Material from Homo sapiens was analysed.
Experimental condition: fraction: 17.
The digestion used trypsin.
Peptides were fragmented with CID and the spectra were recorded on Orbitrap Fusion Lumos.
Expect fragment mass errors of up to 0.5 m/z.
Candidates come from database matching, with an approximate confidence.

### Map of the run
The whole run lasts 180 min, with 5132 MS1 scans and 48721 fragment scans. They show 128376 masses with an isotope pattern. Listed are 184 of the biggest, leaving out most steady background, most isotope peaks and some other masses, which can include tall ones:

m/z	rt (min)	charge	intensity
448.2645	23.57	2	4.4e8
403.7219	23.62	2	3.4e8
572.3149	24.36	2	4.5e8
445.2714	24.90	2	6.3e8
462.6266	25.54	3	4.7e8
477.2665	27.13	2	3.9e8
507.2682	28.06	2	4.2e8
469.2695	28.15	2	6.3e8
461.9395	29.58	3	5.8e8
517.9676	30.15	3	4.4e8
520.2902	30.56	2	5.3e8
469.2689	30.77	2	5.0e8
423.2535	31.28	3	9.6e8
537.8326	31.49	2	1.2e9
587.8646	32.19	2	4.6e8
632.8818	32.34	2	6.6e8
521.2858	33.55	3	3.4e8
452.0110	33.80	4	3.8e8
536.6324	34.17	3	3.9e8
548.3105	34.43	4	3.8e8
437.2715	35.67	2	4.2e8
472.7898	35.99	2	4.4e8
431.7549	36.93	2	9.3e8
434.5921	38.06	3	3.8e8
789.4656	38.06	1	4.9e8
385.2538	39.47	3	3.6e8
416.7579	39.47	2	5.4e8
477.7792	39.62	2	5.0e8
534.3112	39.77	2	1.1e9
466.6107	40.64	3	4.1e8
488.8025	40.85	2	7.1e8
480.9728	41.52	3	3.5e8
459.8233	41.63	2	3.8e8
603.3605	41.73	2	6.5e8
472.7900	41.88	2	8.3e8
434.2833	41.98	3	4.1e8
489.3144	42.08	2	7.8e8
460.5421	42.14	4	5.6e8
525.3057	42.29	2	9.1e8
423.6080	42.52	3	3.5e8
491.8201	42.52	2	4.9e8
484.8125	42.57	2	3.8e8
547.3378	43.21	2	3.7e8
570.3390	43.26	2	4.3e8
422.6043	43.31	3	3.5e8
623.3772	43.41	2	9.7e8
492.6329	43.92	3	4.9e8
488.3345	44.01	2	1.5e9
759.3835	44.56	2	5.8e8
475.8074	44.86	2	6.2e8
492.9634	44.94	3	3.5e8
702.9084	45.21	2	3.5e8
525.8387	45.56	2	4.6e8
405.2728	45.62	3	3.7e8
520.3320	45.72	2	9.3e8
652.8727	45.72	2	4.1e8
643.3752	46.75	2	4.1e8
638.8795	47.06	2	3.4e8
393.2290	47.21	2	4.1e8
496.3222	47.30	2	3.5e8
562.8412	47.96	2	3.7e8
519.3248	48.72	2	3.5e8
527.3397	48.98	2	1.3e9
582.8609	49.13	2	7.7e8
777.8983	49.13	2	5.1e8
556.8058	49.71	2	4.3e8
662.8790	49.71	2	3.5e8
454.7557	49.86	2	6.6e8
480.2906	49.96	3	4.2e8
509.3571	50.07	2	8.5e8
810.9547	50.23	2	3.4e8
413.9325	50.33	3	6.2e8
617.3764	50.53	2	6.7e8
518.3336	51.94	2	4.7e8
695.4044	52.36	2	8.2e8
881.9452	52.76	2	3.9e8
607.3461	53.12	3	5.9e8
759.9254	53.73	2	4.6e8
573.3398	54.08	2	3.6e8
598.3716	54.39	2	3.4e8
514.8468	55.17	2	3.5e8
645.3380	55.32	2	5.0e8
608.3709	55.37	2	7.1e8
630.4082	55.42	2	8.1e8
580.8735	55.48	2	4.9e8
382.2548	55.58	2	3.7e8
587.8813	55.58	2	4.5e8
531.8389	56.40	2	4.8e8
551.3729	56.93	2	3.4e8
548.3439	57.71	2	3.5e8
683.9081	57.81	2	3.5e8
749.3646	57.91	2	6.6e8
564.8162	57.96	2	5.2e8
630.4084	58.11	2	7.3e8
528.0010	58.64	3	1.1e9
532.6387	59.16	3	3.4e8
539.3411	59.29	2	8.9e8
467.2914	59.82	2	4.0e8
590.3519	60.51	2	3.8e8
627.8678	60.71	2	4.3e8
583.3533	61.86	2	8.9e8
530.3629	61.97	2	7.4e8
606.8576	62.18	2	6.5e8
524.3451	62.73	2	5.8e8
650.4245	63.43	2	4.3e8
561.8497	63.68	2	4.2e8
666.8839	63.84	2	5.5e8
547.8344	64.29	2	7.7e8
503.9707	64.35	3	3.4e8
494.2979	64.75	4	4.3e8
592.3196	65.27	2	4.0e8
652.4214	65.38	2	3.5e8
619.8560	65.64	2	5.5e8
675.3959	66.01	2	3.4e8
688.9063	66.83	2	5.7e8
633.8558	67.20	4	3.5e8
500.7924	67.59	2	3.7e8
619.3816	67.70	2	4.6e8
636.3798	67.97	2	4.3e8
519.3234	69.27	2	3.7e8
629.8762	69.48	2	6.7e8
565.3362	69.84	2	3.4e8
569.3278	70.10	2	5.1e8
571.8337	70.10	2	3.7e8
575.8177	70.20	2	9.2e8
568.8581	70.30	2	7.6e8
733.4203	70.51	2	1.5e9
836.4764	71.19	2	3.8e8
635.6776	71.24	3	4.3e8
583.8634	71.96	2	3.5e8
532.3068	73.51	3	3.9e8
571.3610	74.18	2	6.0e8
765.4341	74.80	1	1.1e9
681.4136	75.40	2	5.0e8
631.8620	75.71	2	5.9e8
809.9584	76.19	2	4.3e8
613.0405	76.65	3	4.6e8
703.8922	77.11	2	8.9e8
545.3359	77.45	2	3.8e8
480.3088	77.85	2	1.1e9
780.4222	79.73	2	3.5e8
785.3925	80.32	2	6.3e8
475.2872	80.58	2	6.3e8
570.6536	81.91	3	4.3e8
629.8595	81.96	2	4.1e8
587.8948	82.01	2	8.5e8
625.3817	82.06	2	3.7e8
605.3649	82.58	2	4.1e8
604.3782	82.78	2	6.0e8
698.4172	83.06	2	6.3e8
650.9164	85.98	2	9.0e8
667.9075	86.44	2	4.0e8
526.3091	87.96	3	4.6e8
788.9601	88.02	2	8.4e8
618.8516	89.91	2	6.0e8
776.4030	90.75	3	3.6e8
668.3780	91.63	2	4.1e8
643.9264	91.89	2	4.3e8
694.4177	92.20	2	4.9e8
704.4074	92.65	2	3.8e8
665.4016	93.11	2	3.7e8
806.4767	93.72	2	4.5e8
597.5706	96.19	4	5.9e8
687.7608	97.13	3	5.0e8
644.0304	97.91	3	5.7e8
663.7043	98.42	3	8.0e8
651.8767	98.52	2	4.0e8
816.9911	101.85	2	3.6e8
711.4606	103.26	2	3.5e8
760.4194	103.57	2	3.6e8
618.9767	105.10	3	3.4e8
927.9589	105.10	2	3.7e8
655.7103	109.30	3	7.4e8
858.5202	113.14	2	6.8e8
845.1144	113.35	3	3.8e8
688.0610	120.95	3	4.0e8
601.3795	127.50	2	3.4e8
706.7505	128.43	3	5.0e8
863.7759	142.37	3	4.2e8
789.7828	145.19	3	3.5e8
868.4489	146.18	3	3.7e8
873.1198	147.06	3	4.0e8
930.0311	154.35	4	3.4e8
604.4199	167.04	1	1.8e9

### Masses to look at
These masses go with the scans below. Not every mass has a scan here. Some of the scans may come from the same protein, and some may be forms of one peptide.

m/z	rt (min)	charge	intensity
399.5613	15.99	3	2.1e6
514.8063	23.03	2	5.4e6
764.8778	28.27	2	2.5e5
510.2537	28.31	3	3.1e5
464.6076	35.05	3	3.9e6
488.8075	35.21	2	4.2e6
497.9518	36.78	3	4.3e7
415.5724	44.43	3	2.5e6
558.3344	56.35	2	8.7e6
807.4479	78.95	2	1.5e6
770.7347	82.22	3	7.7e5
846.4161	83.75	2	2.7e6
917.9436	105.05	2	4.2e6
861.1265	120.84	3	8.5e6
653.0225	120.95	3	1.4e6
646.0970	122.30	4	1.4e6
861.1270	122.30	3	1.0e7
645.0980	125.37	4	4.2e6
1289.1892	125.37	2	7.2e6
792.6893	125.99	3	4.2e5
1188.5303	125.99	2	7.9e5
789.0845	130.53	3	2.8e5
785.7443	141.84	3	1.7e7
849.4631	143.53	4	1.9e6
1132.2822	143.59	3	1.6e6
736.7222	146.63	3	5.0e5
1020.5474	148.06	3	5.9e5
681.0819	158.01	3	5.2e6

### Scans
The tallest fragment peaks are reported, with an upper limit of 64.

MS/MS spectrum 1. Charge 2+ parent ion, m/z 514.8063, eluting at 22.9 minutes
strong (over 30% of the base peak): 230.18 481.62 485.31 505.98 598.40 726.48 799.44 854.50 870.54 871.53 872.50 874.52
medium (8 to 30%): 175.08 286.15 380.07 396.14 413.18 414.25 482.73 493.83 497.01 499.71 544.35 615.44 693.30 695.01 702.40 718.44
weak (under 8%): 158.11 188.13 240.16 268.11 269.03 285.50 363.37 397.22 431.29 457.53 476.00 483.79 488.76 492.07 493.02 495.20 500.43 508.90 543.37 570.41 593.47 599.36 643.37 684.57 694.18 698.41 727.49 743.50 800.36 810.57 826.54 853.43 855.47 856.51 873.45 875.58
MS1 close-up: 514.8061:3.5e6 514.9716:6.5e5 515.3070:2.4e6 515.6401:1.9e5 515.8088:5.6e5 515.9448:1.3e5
Best hit: unknown

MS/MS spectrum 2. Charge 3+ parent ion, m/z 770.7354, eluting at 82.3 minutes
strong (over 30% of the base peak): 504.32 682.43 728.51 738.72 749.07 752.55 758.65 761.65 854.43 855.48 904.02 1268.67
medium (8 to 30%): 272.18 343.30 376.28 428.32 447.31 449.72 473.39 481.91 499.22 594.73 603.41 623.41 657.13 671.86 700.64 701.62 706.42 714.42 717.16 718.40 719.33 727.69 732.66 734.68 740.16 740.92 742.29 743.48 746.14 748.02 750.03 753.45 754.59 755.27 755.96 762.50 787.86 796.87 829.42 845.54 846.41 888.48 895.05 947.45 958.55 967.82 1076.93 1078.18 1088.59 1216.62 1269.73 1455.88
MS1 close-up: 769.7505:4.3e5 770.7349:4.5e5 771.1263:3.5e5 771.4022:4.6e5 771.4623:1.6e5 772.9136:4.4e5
Best hit: [TMT6plex]-LPLM[Oxidation]EC[Carbamidomethyl]VQM[Oxidation]TQDVQK[TMT6plex] - confident
Protein: ATP-dependent 6-phosphofructokinase, platelet type (PFKP, Q01813)
Peak identities: b1 at 343.30; y1 at 376.28; y2 at 504.32; y3 at 603.41; b9++ at 682.43; y4 at 718.40; y4 isotope at 719.33; b11-H2O++ at 787.86; b11++ or y11-H2O++ at 796.87; b5 at 829.42; b12-H2O++ at 845.54; b12++ at 854.43; b13-H2O++ at 895.05; b13++ at 904.02; y6 at 947.45; b14++ at 967.82; b7 at 1088.59; b8 at 1216.62

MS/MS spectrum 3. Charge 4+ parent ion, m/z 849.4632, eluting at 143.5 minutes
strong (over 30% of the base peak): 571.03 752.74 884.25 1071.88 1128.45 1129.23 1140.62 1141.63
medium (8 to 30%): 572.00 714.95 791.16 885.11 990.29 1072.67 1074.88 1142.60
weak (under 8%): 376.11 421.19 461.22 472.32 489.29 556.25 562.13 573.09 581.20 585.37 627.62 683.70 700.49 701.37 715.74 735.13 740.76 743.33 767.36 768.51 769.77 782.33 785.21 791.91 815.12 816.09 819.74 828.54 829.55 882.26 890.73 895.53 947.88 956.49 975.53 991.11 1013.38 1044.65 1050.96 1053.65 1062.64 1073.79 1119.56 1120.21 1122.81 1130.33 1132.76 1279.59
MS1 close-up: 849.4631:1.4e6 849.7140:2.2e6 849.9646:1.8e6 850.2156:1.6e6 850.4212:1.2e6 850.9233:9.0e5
Best hit: [TMT6plex]-YFLDNLDK[TMT6plex]LGEPDYIPSQQDILLAR - confident
Protein: Guanine nucleotide-binding protein subunit alpha-13 (GNA13, Q14344)
Peak identities: y4 at 472.32; y10++ at 571.03; y6 at 700.49; y6 isotope at 701.37; b4 at 768.51; b9++ at 791.16; y14++ at 815.12; y7 at 828.54; b11++ at 884.25; y8 at 956.49; b13++ at 990.29; b14++ at 1071.88; b15++ at 1128.45; y10 at 1140.62; y10 isotope at 1141.63

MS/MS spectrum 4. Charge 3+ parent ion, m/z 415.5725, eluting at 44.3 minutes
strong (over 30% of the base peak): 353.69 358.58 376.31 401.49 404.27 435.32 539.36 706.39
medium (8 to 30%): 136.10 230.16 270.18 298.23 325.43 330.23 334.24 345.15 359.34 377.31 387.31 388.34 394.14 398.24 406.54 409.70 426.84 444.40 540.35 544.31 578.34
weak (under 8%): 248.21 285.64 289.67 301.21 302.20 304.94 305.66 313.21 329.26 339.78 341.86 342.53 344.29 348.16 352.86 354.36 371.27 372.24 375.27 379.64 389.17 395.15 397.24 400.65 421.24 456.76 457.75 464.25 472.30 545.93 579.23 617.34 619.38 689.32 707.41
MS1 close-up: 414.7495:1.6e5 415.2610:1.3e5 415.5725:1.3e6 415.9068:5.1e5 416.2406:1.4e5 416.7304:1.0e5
Best hit: unidentified

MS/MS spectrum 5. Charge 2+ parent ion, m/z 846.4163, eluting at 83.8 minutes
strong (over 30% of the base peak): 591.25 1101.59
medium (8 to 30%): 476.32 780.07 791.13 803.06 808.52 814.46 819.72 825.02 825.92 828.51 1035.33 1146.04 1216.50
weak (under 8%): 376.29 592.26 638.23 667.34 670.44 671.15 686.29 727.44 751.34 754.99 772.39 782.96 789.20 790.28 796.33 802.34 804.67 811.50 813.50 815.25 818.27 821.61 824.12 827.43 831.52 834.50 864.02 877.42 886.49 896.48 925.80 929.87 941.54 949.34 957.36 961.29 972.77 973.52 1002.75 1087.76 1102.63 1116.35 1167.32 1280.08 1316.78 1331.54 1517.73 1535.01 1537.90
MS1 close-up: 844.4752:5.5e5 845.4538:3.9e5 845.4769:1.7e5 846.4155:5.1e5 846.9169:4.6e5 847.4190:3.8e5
Best hit: [TMT6plex]-MDDPTVNWSIER - confident
Protein: Eukaryotic peptide chain release factor GTP-binding subunit ERF3B (GSPT2, Q8IYD1)
Peak identities: b2 at 476.32; b3 at 591.25; b3 isotope at 592.26; b4-H2O at 670.44; b5 at 789.20; y7-NH3 at 886.49; y9 at 1101.59; y9 isotope at 1102.63; y10 at 1216.50; y11 at 1331.54; b11 at 1517.73

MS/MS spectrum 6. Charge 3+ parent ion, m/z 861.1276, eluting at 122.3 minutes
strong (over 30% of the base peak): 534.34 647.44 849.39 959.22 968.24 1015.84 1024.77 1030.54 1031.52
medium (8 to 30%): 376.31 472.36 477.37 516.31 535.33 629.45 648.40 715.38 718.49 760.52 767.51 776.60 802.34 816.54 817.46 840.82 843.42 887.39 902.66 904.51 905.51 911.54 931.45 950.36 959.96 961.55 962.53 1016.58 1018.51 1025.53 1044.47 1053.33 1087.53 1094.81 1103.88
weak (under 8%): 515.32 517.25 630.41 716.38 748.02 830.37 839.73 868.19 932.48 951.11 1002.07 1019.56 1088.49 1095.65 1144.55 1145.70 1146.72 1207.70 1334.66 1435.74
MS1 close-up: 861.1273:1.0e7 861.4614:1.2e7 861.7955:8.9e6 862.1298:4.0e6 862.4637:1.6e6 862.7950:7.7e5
Best hit: [TMT6plex]-EIGWTDVGGW[Trp->Kynurenin]TGQGGSILGTK[TMT6plex] - fairly confident
Protein: ATP-dependent 6-phosphofructokinase, platelet type (PFKP, Q01813)
Peak identities: y1 at 376.31; b2 at 472.36; y2 at 477.37; y3-H2O at 516.31; y3-H2O isotope at 517.25; y3 at 534.34; y3 isotope at 535.33; y4-H2O at 629.45; y4 at 647.44; y4 isotope at 648.40; b4 at 715.38; b4 isotope at 716.38; b11++ at 718.49; y13++ at 748.02; y5 at 760.52; y14-H2O++ at 767.51; y14++ at 776.60; b5 at 816.54; b5 isotope at 817.46; b14-H2O++ at 830.37; b15++ at 868.19; b16-H2O++ at 902.66; y7 at 904.51; y7 isotope at 905.51; b16++ at 911.54; b6 at 931.45; b6 isotope at 932.48; b17-H2O++ at 959.22; y8 at 961.55; y8 isotope at 962.53; b17++ at 968.24; b18-H2O++ at 1015.84; b18++ at 1024.77; b7 at 1030.54; b7 isotope at 1031.52; b19++ at 1053.33; b8 at 1087.53; b8 isotope at 1088.49; b9 at 1144.55; y10 at 1146.72; b10 at 1334.66; b11 at 1435.74

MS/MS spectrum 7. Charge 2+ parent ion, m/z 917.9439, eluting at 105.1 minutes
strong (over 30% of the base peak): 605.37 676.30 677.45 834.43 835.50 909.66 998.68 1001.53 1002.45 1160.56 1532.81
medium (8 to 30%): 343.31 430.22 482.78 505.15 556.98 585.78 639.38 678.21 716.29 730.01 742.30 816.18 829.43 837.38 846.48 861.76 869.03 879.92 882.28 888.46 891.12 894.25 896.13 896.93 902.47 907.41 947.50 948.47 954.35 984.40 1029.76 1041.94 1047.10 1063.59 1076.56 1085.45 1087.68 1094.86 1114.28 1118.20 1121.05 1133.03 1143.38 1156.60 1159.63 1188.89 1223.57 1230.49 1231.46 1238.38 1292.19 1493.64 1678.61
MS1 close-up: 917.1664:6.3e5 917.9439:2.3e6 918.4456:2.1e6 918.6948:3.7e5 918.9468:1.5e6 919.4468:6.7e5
Best hit: [TMT6plex]-LFDNDLPDGWEER - fairly confident
Protein: E3 ubiquitin-protein ligase SMURF2 (SMURF2, Q9HAU4)
Peak identities: b1 at 343.31; b3 at 605.37; y5 at 676.30; b5 at 834.43; y7 at 888.46; b6 at 947.50; y8 at 1001.53; b8 at 1159.63; y10 at 1230.49; y10 isotope at 1231.46

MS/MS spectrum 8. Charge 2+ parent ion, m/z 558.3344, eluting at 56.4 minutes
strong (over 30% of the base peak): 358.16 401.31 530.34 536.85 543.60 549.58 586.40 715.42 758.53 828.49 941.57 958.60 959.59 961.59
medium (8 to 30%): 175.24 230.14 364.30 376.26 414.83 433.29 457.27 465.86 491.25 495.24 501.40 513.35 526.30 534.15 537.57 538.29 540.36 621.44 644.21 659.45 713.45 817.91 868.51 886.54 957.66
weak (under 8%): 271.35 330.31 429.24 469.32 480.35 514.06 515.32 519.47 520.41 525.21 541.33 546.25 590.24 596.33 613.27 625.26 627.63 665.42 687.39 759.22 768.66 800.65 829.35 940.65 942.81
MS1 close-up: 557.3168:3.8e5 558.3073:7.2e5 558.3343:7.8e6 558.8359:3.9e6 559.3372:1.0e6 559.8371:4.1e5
Best hit: [TMT6plex]-QVEEILR - confident
Protein: Unconventional myosin-X (MYO10, Q9HD67)
Peak identities: y1 at 175.24; b1 at 358.16; y3 at 401.31; a2 at 429.24; b2 at 457.27; y4-NH3 at 513.35; y4 at 530.34; p-H2O++ at 549.58; b3 at 586.40; y5 at 659.45; a4 at 687.39; b4 at 715.42; y6 at 758.53; b5 at 828.49; b5 isotope at 829.35; b6 at 941.57

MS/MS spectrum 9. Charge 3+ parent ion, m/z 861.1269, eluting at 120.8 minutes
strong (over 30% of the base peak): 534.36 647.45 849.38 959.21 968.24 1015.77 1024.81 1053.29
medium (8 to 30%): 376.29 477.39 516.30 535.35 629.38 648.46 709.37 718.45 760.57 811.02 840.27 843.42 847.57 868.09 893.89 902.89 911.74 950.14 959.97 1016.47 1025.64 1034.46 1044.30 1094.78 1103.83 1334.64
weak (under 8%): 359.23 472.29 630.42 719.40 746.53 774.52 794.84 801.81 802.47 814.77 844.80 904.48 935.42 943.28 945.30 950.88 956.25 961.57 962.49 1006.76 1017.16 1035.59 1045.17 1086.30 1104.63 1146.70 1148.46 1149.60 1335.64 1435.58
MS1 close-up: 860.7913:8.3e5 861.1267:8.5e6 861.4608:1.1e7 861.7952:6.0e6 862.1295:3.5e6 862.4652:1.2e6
Best hit: not identified

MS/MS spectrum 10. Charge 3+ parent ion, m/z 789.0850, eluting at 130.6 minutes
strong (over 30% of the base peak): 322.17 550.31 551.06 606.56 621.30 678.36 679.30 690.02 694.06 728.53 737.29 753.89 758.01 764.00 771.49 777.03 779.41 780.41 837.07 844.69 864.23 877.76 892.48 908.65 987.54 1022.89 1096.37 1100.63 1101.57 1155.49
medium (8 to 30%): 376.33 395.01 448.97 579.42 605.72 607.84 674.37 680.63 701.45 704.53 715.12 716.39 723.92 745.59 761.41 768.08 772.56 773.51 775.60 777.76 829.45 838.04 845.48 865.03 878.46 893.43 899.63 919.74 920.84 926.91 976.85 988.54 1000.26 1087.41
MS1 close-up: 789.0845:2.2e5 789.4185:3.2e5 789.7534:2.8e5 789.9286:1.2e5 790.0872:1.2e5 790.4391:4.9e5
Best hit: [TMT6plex]-GITNLC[Carbamidomethyl]VIGGDGSLTGAN[Deamidated]LFR - leaning; alternatively [TMT6plex]-GITNLC[Carbamidomethyl]VIGGDGSLTGAN[Deamidated]IFR - doubtful
The I/L forms fit the peaks equally well.
Protein: ATP-dependent 6-phosphofructokinase, platelet type (PFKP, Q01813) (or a close relative), if the peptide is right
Peak identities (top candidate): y2 at 322.17; y4 at 550.31; b10++ at 607.84; y5 at 621.30; y6 at 678.36; y14++ at 690.02; b12++ at 694.06; b5 or b13-H2O++ at 728.53; b13++ at 737.29; y7-H2O at 761.41; y7 at 779.41; b15++ at 844.69; y8 at 892.48; y8 isotope at 893.43; b17-H2O++ at 899.63; b17++ at 908.65; b7 at 987.54; b7 isotope at 988.54; b19++ at 1022.89; b20++ at 1096.37; b8 at 1100.63; b8 isotope at 1101.57

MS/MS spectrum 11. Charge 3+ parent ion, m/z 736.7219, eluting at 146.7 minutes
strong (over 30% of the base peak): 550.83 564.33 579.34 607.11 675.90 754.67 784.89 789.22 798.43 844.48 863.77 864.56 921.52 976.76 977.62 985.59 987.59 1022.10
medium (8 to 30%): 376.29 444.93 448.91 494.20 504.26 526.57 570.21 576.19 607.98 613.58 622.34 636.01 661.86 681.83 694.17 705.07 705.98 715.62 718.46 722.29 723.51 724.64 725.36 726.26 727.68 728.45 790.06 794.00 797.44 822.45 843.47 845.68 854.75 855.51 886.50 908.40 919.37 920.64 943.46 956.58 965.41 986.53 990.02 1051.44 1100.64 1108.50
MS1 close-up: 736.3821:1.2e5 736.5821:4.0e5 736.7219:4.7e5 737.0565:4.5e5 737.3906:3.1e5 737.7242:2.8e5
Best hit: [TMT6plex]-GITNLC[Carbamidomethyl]VIGGDGSLTGANLF - leaning; alternatively [TMT6plex]-GITNLC[Carbamidomethyl]VIGGDGSLTGANIF - doubtful
The I/L forms fit the peaks equally well.
Protein: ATP-dependent 6-phosphofructokinase, platelet type (PFKP, Q01813) (or a close relative)
Peak identities (top candidate): y5-NH3 at 504.26; y6 at 622.34; b12++ at 694.17; b14-H2O++ at 784.89; b14++ at 794.00; y8 at 822.45; b15++ at 844.48; b17++ at 908.40; b18++ at 965.41; b7 at 987.59; b19++ at 1022.10; y11 at 1051.44; b8 at 1100.64; y12 at 1108.50

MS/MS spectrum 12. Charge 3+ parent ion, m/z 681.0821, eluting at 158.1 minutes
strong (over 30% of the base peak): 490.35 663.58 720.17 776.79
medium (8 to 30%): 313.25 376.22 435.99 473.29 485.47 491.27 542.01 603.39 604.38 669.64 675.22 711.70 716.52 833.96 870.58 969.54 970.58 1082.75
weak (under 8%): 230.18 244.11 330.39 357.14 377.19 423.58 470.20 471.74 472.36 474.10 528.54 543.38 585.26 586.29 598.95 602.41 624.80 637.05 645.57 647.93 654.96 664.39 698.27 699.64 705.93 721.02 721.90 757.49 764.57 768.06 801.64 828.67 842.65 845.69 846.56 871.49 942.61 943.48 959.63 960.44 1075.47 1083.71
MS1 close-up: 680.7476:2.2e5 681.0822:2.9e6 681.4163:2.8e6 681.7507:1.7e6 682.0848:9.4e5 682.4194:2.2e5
Best hit: [TMT6plex]-IGDEIIVINELLNK[TMT6plex] - confident
Protein: SKA complex subunit 1 (SKA1, Q96BD8)
Peak identities: y1 at 376.22; y1 isotope at 377.19; b6++ at 435.99; y2-H2O at 472.36; y2-NH3 at 473.29; y2-NH3 isotope at 474.10; b7++ at 485.47; y2 at 490.35; y2 isotope at 491.27; b8++ at 542.01; b9++ at 598.95; y3 at 603.39; y3 isotope at 604.38; b10++ at 663.58; p-H2O+++ at 675.22; y4 at 716.52; b11++ at 720.17; b5 at 757.49; b12++ at 776.79; b13++ at 833.96; y5 at 845.69; b6 at 870.58; b6 isotope at 871.49; y6-NH3 at 942.61; y6-NH3 isotope at 943.48; y6 at 959.63; y6 isotope at 960.44; b7 at 969.54; b8 at 1082.75; b8 isotope at 1083.71

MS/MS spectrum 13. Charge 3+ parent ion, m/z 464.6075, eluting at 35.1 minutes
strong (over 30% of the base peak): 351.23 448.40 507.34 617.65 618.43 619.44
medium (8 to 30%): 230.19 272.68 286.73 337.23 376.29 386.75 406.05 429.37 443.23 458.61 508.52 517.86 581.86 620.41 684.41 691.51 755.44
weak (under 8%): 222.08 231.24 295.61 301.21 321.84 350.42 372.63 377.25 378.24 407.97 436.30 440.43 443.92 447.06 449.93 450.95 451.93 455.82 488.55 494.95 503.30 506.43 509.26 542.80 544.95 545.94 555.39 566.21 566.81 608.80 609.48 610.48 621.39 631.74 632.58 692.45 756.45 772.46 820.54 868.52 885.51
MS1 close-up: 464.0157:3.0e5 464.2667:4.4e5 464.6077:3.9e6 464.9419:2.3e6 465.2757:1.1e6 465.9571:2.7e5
Best hit: [TMT6plex]-GREEAIMK[TMT6plex] - fairly confident
Protein: AN1-type zinc finger protein 3 (ZFAND3, Q9H8U3)
Peak identities: b3++ at 286.73; b4++ at 351.23; y1 at 376.29; y1 isotope at 377.25; b5++ at 386.75; b2 or b6++ at 443.23; p-H2O+++ at 458.61; y2 at 507.34; y2 isotope at 508.52; y3 at 620.41; y3 isotope at 621.39; b4-NH3 at 684.41; y4 at 691.51; y4 isotope at 692.45; b5-NH3 at 755.44; b5-NH3 isotope at 756.45; b5 at 772.46; y5 at 820.54; b6 at 885.51

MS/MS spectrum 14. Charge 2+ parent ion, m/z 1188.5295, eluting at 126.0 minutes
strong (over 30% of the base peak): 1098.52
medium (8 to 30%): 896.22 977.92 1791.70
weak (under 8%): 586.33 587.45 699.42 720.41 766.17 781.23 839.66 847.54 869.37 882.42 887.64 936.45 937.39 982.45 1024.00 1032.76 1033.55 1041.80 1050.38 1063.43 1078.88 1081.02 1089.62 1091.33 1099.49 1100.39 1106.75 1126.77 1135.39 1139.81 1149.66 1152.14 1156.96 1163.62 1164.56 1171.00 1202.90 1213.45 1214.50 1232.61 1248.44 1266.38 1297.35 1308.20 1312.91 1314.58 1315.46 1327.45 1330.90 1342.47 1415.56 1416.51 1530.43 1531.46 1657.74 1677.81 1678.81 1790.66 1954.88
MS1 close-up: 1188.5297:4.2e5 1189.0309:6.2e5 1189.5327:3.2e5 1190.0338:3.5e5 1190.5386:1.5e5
Best hit: [TMT6plex]-NESC[Carbamidomethyl]SENYTTDFIYQLY - fairly confident
Protein: ATP-dependent 6-phosphofructokinase, platelet type (PFKP, Q01813)
Peak identities: y4 at 586.33; b6 at 936.45; b7 at 1050.38; y9 at 1163.62; y9 isotope at 1164.56; b8 at 1213.45; b9 at 1314.58; b9 isotope at 1315.46; b10 at 1415.56; b10 isotope at 1416.51; b13 at 1790.66

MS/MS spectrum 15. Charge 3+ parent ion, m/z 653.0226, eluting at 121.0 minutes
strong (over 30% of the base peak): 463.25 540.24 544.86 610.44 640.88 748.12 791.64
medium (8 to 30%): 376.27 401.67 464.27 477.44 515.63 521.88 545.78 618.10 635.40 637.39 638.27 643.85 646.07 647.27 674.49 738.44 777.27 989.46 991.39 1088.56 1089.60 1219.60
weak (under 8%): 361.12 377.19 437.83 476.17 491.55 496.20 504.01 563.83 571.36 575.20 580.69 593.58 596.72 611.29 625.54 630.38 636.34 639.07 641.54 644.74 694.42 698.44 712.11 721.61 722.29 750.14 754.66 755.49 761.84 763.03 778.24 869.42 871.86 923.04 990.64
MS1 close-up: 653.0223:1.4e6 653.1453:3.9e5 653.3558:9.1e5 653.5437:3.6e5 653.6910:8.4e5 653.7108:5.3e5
Best hit: [TMT6plex]-EVITAMDVMQFSK[TMT6plex] - confident
Protein: Unconventional myosin-X (MYO10, Q9HD67)
Peak identities: y1 at 376.27; y1 isotope at 377.19; b6++ at 437.83; y2 at 463.25; y2 isotope at 464.27; b8++ at 544.86; b3 at 571.36; y3 or b9++ at 610.44; b10++ at 674.49; y4 at 738.44; b11++ at 748.12; b12++ at 791.64; y5 at 869.42; b7 at 989.46; b7 isotope at 990.64; b8 at 1088.56; b9 at 1219.60

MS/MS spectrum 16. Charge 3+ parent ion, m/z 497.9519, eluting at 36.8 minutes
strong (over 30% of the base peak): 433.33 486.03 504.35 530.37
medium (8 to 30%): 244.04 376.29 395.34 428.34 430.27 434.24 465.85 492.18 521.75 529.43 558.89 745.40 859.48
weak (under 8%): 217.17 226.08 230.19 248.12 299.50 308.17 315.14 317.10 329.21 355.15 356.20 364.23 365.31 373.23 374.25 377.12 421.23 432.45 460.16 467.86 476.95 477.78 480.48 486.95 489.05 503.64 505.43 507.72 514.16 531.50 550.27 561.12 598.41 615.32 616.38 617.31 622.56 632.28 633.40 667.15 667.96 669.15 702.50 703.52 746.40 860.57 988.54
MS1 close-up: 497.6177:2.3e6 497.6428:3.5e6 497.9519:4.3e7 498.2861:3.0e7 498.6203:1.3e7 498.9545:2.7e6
Best hit: [TMT6plex]-VVTSENEAGK[TMT6plex] - confident
Protein: Nuclear autoantigenic sperm protein (NASP, P49321)
Peak identities: b1 at 329.21; b5-H2O++ at 364.23; b5++ at 373.23; y5++ at 374.25; y1 at 376.29; y1 isotope at 377.12; b2 at 428.34; y2 at 433.33; y2 isotope at 434.24; b7-H2O++ at 486.03; p-H2O+++ at 492.18; y3 at 504.35; y3 isotope at 505.43; b8-H2O++ or b8-NH3++ at 521.75; b3 at 529.43; b8++ at 530.37; b9++ at 558.89; b4-H2O at 598.41; y4-H2O at 615.32; y4 at 633.40; b5 at 745.40; b5 isotope at 746.40; b6 at 859.48; b6 isotope at 860.57; b7 at 988.54

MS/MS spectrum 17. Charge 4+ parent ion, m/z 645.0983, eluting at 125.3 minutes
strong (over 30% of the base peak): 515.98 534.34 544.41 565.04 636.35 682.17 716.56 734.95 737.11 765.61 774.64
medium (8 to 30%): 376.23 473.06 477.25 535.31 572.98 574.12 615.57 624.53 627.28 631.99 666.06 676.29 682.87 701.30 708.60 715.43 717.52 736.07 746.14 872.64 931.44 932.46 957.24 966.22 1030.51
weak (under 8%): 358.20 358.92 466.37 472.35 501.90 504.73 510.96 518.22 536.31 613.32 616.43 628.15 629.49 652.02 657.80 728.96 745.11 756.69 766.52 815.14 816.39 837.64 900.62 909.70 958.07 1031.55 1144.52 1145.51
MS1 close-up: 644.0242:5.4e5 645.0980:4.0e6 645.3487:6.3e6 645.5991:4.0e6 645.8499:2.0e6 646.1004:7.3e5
Relative to scan 6, this peptide measures about 4.00 Da lighter. The peaks in common include scan 6's b4, b5, b6, b7, b9, y1, y2 and y3. Moved by the same mass, divided by the ion's charge: that scan's b11++ to 716.56, b17++ to 966.22, y13++ to 746.14, y14++ to 774.64.
Best hit: [TMT6plex]-EIGWTDVGGWTGQGGSILGTK[TMT6plex] - confident
Protein: ATP-dependent 6-phosphofructokinase, platelet type (PFKP, Q01813)
Peak identities: y1 at 376.23; b2 at 472.35; y2 at 477.25; b7++ at 515.98; y3 at 534.34; y3 isotope at 535.31; b8++ at 544.41; b9++ at 572.98; y10++ at 574.12; y11-H2O++ at 615.57; y11++ at 624.53; b10++ at 666.06; y12-H2O++ at 708.60; b4 at 715.43; b11++ at 716.56; y13++ at 746.14; y14++ at 774.64; b5 at 816.39; y16-H2O++ at 872.64; b6 at 931.44; b6 isotope at 932.46; b17++ at 966.22; b7 at 1030.51; b7 isotope at 1031.55; b9 at 1144.52; b9 isotope at 1145.51

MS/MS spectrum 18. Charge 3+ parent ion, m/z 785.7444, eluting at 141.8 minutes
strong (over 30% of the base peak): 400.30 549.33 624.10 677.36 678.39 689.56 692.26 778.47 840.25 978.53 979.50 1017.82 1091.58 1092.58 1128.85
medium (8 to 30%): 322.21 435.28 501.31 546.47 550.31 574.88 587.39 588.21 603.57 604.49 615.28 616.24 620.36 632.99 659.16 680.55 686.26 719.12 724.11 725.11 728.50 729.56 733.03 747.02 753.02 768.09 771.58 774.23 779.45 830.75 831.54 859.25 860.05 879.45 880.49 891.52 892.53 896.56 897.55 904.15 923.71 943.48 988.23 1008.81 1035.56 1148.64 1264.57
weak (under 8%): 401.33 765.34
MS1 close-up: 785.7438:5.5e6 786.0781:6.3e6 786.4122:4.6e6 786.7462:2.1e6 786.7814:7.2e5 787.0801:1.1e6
Best hit: [TMT6plex]-GITNLC[Trioxidation]VIGGDGSLTGANLFR - leaning; alternatively [TMT6plex]-GITNLC[Trioxidation]VIGGDGSLTGANIFR - doubtful
The I/L forms fit the peaks equally well.
Protein: ATP-dependent 6-phosphofructokinase, platelet type (PFKP, Q01813) (or a close relative)
Peak identities (top candidate): y2 at 322.21; b2 at 400.30; b2 isotope at 401.33; y3 at 435.28; b3 at 501.31; y4 at 549.33; y4 isotope at 550.31; a4 at 587.39; b10++ at 603.57; y12++ at 604.49; b4 at 615.28; y5 at 620.36; y13++ at 632.99; y6 at 677.36; y6 isotope at 678.39; b12-H2O++ or y14-H2O++ at 680.55; y14++ or b12++ at 689.56; b13-H2O++ at 724.11; b5 at 728.50; b5 isotope at 729.56; b13++ at 733.03; y7 at 778.47; y7 isotope at 779.45; b15++ at 840.25; b6 at 879.45; b6 isotope at 880.49; y8 at 891.52; y8 isotope at 892.53; b17++ at 904.15; y9 or b7 at 978.53; b19++ at 1017.82; y10 at 1035.56; b8 at 1091.58; b8 isotope at 1092.58; b9 at 1148.64; y13 at 1264.57

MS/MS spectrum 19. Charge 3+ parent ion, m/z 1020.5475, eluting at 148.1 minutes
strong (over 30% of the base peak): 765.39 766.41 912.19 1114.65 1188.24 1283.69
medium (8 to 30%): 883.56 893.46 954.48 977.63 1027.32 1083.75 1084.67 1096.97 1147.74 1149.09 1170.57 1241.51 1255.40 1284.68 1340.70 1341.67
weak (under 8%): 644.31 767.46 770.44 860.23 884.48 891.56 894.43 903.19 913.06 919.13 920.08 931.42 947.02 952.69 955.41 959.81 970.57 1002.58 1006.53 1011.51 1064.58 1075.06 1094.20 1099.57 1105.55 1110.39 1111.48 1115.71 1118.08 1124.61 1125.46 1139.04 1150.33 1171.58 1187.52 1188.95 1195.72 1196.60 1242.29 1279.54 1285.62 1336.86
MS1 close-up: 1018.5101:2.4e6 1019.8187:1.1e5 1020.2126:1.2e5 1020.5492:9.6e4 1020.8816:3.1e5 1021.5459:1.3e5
Best hit: [TMT6plex]-GPVDLSATEALGPLSNAMVLQPPAPMPR as its M+1 isotope - fairly confident
Protein: Arf-GAP with SH3 domain, ANK repeat and PH domain-containing protein 2 (ASAP2, O43150)
Peak identities: y7 at 765.39; y7 isotope at 766.41; y8 at 893.46; y8 isotope at 894.43; b17++ at 912.19; b8 at 970.57; b18++ at 977.63; y9 at 1006.53; b19++ at 1027.32; b20++ at 1083.75; b9 at 1099.57; y10 at 1105.55; b21++ at 1147.74; b10 at 1170.57; b10 isotope at 1171.58; b11 at 1283.69; b11 isotope at 1284.68; b12 at 1340.70; b12 isotope at 1341.67

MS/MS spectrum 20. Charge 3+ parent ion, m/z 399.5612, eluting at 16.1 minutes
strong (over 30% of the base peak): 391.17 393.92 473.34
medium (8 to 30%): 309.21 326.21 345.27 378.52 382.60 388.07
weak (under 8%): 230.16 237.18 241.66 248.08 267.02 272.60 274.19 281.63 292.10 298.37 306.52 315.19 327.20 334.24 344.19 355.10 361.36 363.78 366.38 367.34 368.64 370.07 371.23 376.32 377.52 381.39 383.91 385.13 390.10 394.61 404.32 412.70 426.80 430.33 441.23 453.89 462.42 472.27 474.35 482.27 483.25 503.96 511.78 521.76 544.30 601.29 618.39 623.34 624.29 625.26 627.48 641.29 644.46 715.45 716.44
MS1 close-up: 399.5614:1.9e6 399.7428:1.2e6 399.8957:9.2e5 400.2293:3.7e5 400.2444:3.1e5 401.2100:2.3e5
Best hit: [TMT6plex]-SLNGNHAVR - confident
Protein: ATP-dependent 6-phosphofructokinase, platelet type (PFKP, Q01813)
Peak identities: y2 at 274.19; y3 at 345.27; p-H2O+++ at 393.92; b2 at 430.33; y4 at 482.27; y4 isotope at 483.25; b3 at 544.30; b4 at 601.29; b5 at 715.45; b5 isotope at 716.44

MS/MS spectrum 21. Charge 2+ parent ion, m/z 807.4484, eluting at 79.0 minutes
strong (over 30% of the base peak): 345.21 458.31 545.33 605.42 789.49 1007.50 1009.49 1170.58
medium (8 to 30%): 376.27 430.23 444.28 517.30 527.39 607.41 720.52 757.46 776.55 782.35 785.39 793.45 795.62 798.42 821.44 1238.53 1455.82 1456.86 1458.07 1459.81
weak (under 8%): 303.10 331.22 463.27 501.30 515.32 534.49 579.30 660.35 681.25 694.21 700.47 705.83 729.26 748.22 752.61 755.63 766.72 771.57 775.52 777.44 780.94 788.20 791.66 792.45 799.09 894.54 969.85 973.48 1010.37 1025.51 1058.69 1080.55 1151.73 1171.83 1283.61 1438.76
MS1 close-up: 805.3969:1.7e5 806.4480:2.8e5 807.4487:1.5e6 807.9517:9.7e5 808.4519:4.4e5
Best hit: [TMT6plex]-TIYWTDAASK[TMT6plex] - confident
Protein: Very low-density lipoprotein receptor (VLDLR, P98155)
Peak identities: b1 at 331.22; y1 at 376.27; b2 at 444.28; y2 at 463.27; y3-NH3 at 517.30; a3 at 579.30; y4 at 605.42; b3 at 607.41; y5 at 720.52; b4-H2O at 775.52; b4 at 793.45; p-H2O++ at 798.42; y6 at 821.44; b5 at 894.54; y7 at 1007.50; b6 at 1009.49; b6 isotope at 1010.37; b7 at 1080.55; y8 at 1170.58; b9 at 1238.53; y9 at 1283.61

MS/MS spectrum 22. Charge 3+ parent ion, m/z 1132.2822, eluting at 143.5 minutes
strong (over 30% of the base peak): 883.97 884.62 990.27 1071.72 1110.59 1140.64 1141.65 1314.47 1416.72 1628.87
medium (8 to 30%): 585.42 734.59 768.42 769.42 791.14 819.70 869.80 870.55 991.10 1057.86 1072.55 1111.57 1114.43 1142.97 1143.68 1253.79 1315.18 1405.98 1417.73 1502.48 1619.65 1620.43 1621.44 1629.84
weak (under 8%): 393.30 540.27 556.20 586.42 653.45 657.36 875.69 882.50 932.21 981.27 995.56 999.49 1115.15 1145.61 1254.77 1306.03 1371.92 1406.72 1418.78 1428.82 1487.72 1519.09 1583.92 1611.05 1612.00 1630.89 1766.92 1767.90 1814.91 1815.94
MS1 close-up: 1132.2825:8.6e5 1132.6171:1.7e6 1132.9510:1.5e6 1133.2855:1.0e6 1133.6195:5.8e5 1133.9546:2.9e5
The same neutral mass as scan 3, in a different charge state and at about the same time. The peaks in common include scan 3's b4, b9++, b11++, b13++, b14++ and y10.
Best hit: [TMT6plex]-YFLDNLDK[TMT6plex]LGEPDYIPSQQDILLAR - confident
Protein: Guanine nucleotide-binding protein subunit alpha-13 (GNA13, Q14344)
Peak identities: b1 at 393.30; b2 at 540.27; y5 at 585.42; y5 isotope at 586.42; b3 at 653.45; b8++ at 734.59; b4 at 768.42; b4 isotope at 769.42; b9++ at 791.14; b10++ at 819.70; y15-H2O++ or y21-H2O+++ at 870.55; b5 at 882.50; b11++ at 883.97; b13++ at 990.27; b6 at 995.56; b14++ at 1071.72; b7 at 1110.59; b7 isotope at 1111.57; y10 at 1140.64; y10 isotope at 1141.65; y18++ at 1142.97; y11 at 1253.79; y11 isotope at 1254.77; y21++ at 1314.47; y22++ at 1371.92; b20++ at 1405.98; y12 at 1416.72; y12 isotope at 1417.73; b22++ at 1519.09; b24++ at 1611.05; y14 at 1628.87; y14 isotope at 1629.84; b11 at 1766.92; b11 isotope at 1767.90; y16 at 1814.91

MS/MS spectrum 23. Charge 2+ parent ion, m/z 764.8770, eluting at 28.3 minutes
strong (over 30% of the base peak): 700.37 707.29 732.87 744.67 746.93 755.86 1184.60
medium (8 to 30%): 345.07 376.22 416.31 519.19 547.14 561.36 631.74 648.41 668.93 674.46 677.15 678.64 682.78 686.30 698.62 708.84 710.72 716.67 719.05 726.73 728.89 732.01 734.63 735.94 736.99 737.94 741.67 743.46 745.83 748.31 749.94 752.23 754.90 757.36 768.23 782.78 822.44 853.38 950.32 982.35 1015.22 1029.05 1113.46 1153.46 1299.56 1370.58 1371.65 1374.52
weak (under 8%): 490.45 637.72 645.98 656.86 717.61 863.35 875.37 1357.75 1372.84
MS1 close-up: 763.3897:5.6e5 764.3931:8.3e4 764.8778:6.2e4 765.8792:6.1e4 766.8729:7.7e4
Best hit: [TMT6plex]-DAMC[Carbamidomethyl]SSSANK[TMT6plex] - confident
Protein: M-phase inducer phosphatase 3 (CDC25C, P30307)
Peak identities: b1 at 345.07; y1 at 376.22; b2 at 416.31; y2 at 490.45; a3 at 519.19; b3 at 547.14; y3 at 561.36; y4 at 648.41; b4 at 707.29; p-H2O++ at 755.86; y6 at 822.44; a6 at 853.38; b6-H2O at 863.35; b7-H2O at 950.32; y7 at 982.35; y8 at 1113.46; b9 at 1153.46; y9 at 1184.60

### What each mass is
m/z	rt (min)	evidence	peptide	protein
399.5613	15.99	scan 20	[TMT6plex]-SLNGNHAVR	PFKP
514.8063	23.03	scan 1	unlabelled	-
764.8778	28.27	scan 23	[TMT6plex]-DAMC[Carbamidomethyl]SSSANK[TMT6plex]	CDC25C
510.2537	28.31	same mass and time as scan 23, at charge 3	[TMT6plex]-DAMC[Carbamidomethyl]SSSANK[TMT6plex]	CDC25C
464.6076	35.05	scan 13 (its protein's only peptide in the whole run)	[TMT6plex]-GREEAIMK[TMT6plex]	ZFAND3 (rests on one peptide)
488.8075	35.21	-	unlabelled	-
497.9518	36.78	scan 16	[TMT6plex]-VVTSENEAGK[TMT6plex]	NASP
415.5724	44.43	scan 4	unlabelled	-
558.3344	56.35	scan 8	[TMT6plex]-QVEEILR	MYO10
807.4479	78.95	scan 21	[TMT6plex]-TIYWTDAASK[TMT6plex]	VLDLR
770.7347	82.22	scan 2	[TMT6plex]-LPLM[Oxidation]EC[Carbamidomethyl]VQM[Oxidation]TQDVQK[TMT6plex]	PFKP
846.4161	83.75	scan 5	[TMT6plex]-MDDPTVNWSIER	GSPT2
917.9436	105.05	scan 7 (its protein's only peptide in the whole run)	[TMT6plex]-LFDNDLPDGWEER	SMURF2 (rests on one peptide)
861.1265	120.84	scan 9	unlabelled	-
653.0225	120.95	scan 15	[TMT6plex]-EVITAMDVMQFSK[TMT6plex]	MYO10
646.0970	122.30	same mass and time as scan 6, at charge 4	[TMT6plex]-EIGWTDVGGW[Trp->Kynurenin]TGQGGSILGTK[TMT6plex]	PFKP
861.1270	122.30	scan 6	[TMT6plex]-EIGWTDVGGW[Trp->Kynurenin]TGQGGSILGTK[TMT6plex]	PFKP
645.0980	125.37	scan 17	[TMT6plex]-EIGWTDVGGWTGQGGSILGTK[TMT6plex]	PFKP
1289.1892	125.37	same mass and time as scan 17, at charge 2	[TMT6plex]-EIGWTDVGGWTGQGGSILGTK[TMT6plex]	PFKP
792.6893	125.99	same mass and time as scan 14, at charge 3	[TMT6plex]-NESC[Carbamidomethyl]SENYTTDFIYQLY	PFKP
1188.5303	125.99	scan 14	[TMT6plex]-NESC[Carbamidomethyl]SENYTTDFIYQLY	PFKP
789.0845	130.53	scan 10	[TMT6plex]-GITNLC[Carbamidomethyl]VIGGDGSLTGAN[Deamidated]LFR (uncertain)	PFKP (or a close relative), if the peptide is right
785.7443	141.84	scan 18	[TMT6plex]-GITNLC[Trioxidation]VIGGDGSLTGANLFR (I or L uncertain)	PFKP (or a close relative)
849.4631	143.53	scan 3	[TMT6plex]-YFLDNLDK[TMT6plex]LGEPDYIPSQQDILLAR	GNA13
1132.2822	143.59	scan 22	[TMT6plex]-YFLDNLDK[TMT6plex]LGEPDYIPSQQDILLAR	GNA13
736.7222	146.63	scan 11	[TMT6plex]-GITNLC[Carbamidomethyl]VIGGDGSLTGANLF (I or L uncertain)	PFKP (or a close relative)
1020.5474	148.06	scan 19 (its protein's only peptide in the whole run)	[TMT6plex]-GPVDLSATEALGPLSNAMVLQPPAPMPR as its M+1 isotope	ASAP2 (rests on one peptide)
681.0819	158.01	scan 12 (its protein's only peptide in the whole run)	[TMT6plex]-IGDEIIVINELLNK[TMT6plex]	SKA1 (rests on one peptide)

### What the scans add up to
- Scans 2, 6, 11, 14, 17, 18 and 20: 6 peptides of ATP-dependent 6-phosphofructokinase, platelet type (PFKP, Q01813). These scans cover residues 118-138, 346-369, 460-480 and 638-654 of its 784 residues. 2 of the peptides could also come from a close relative. Scan 10 may belong here too.
- Scans 8 and 15: 2 peptides of Unconventional myosin-X (MYO10, Q9HD67). These scans cover residues 308-320 and 886-892 of its 2058 residues.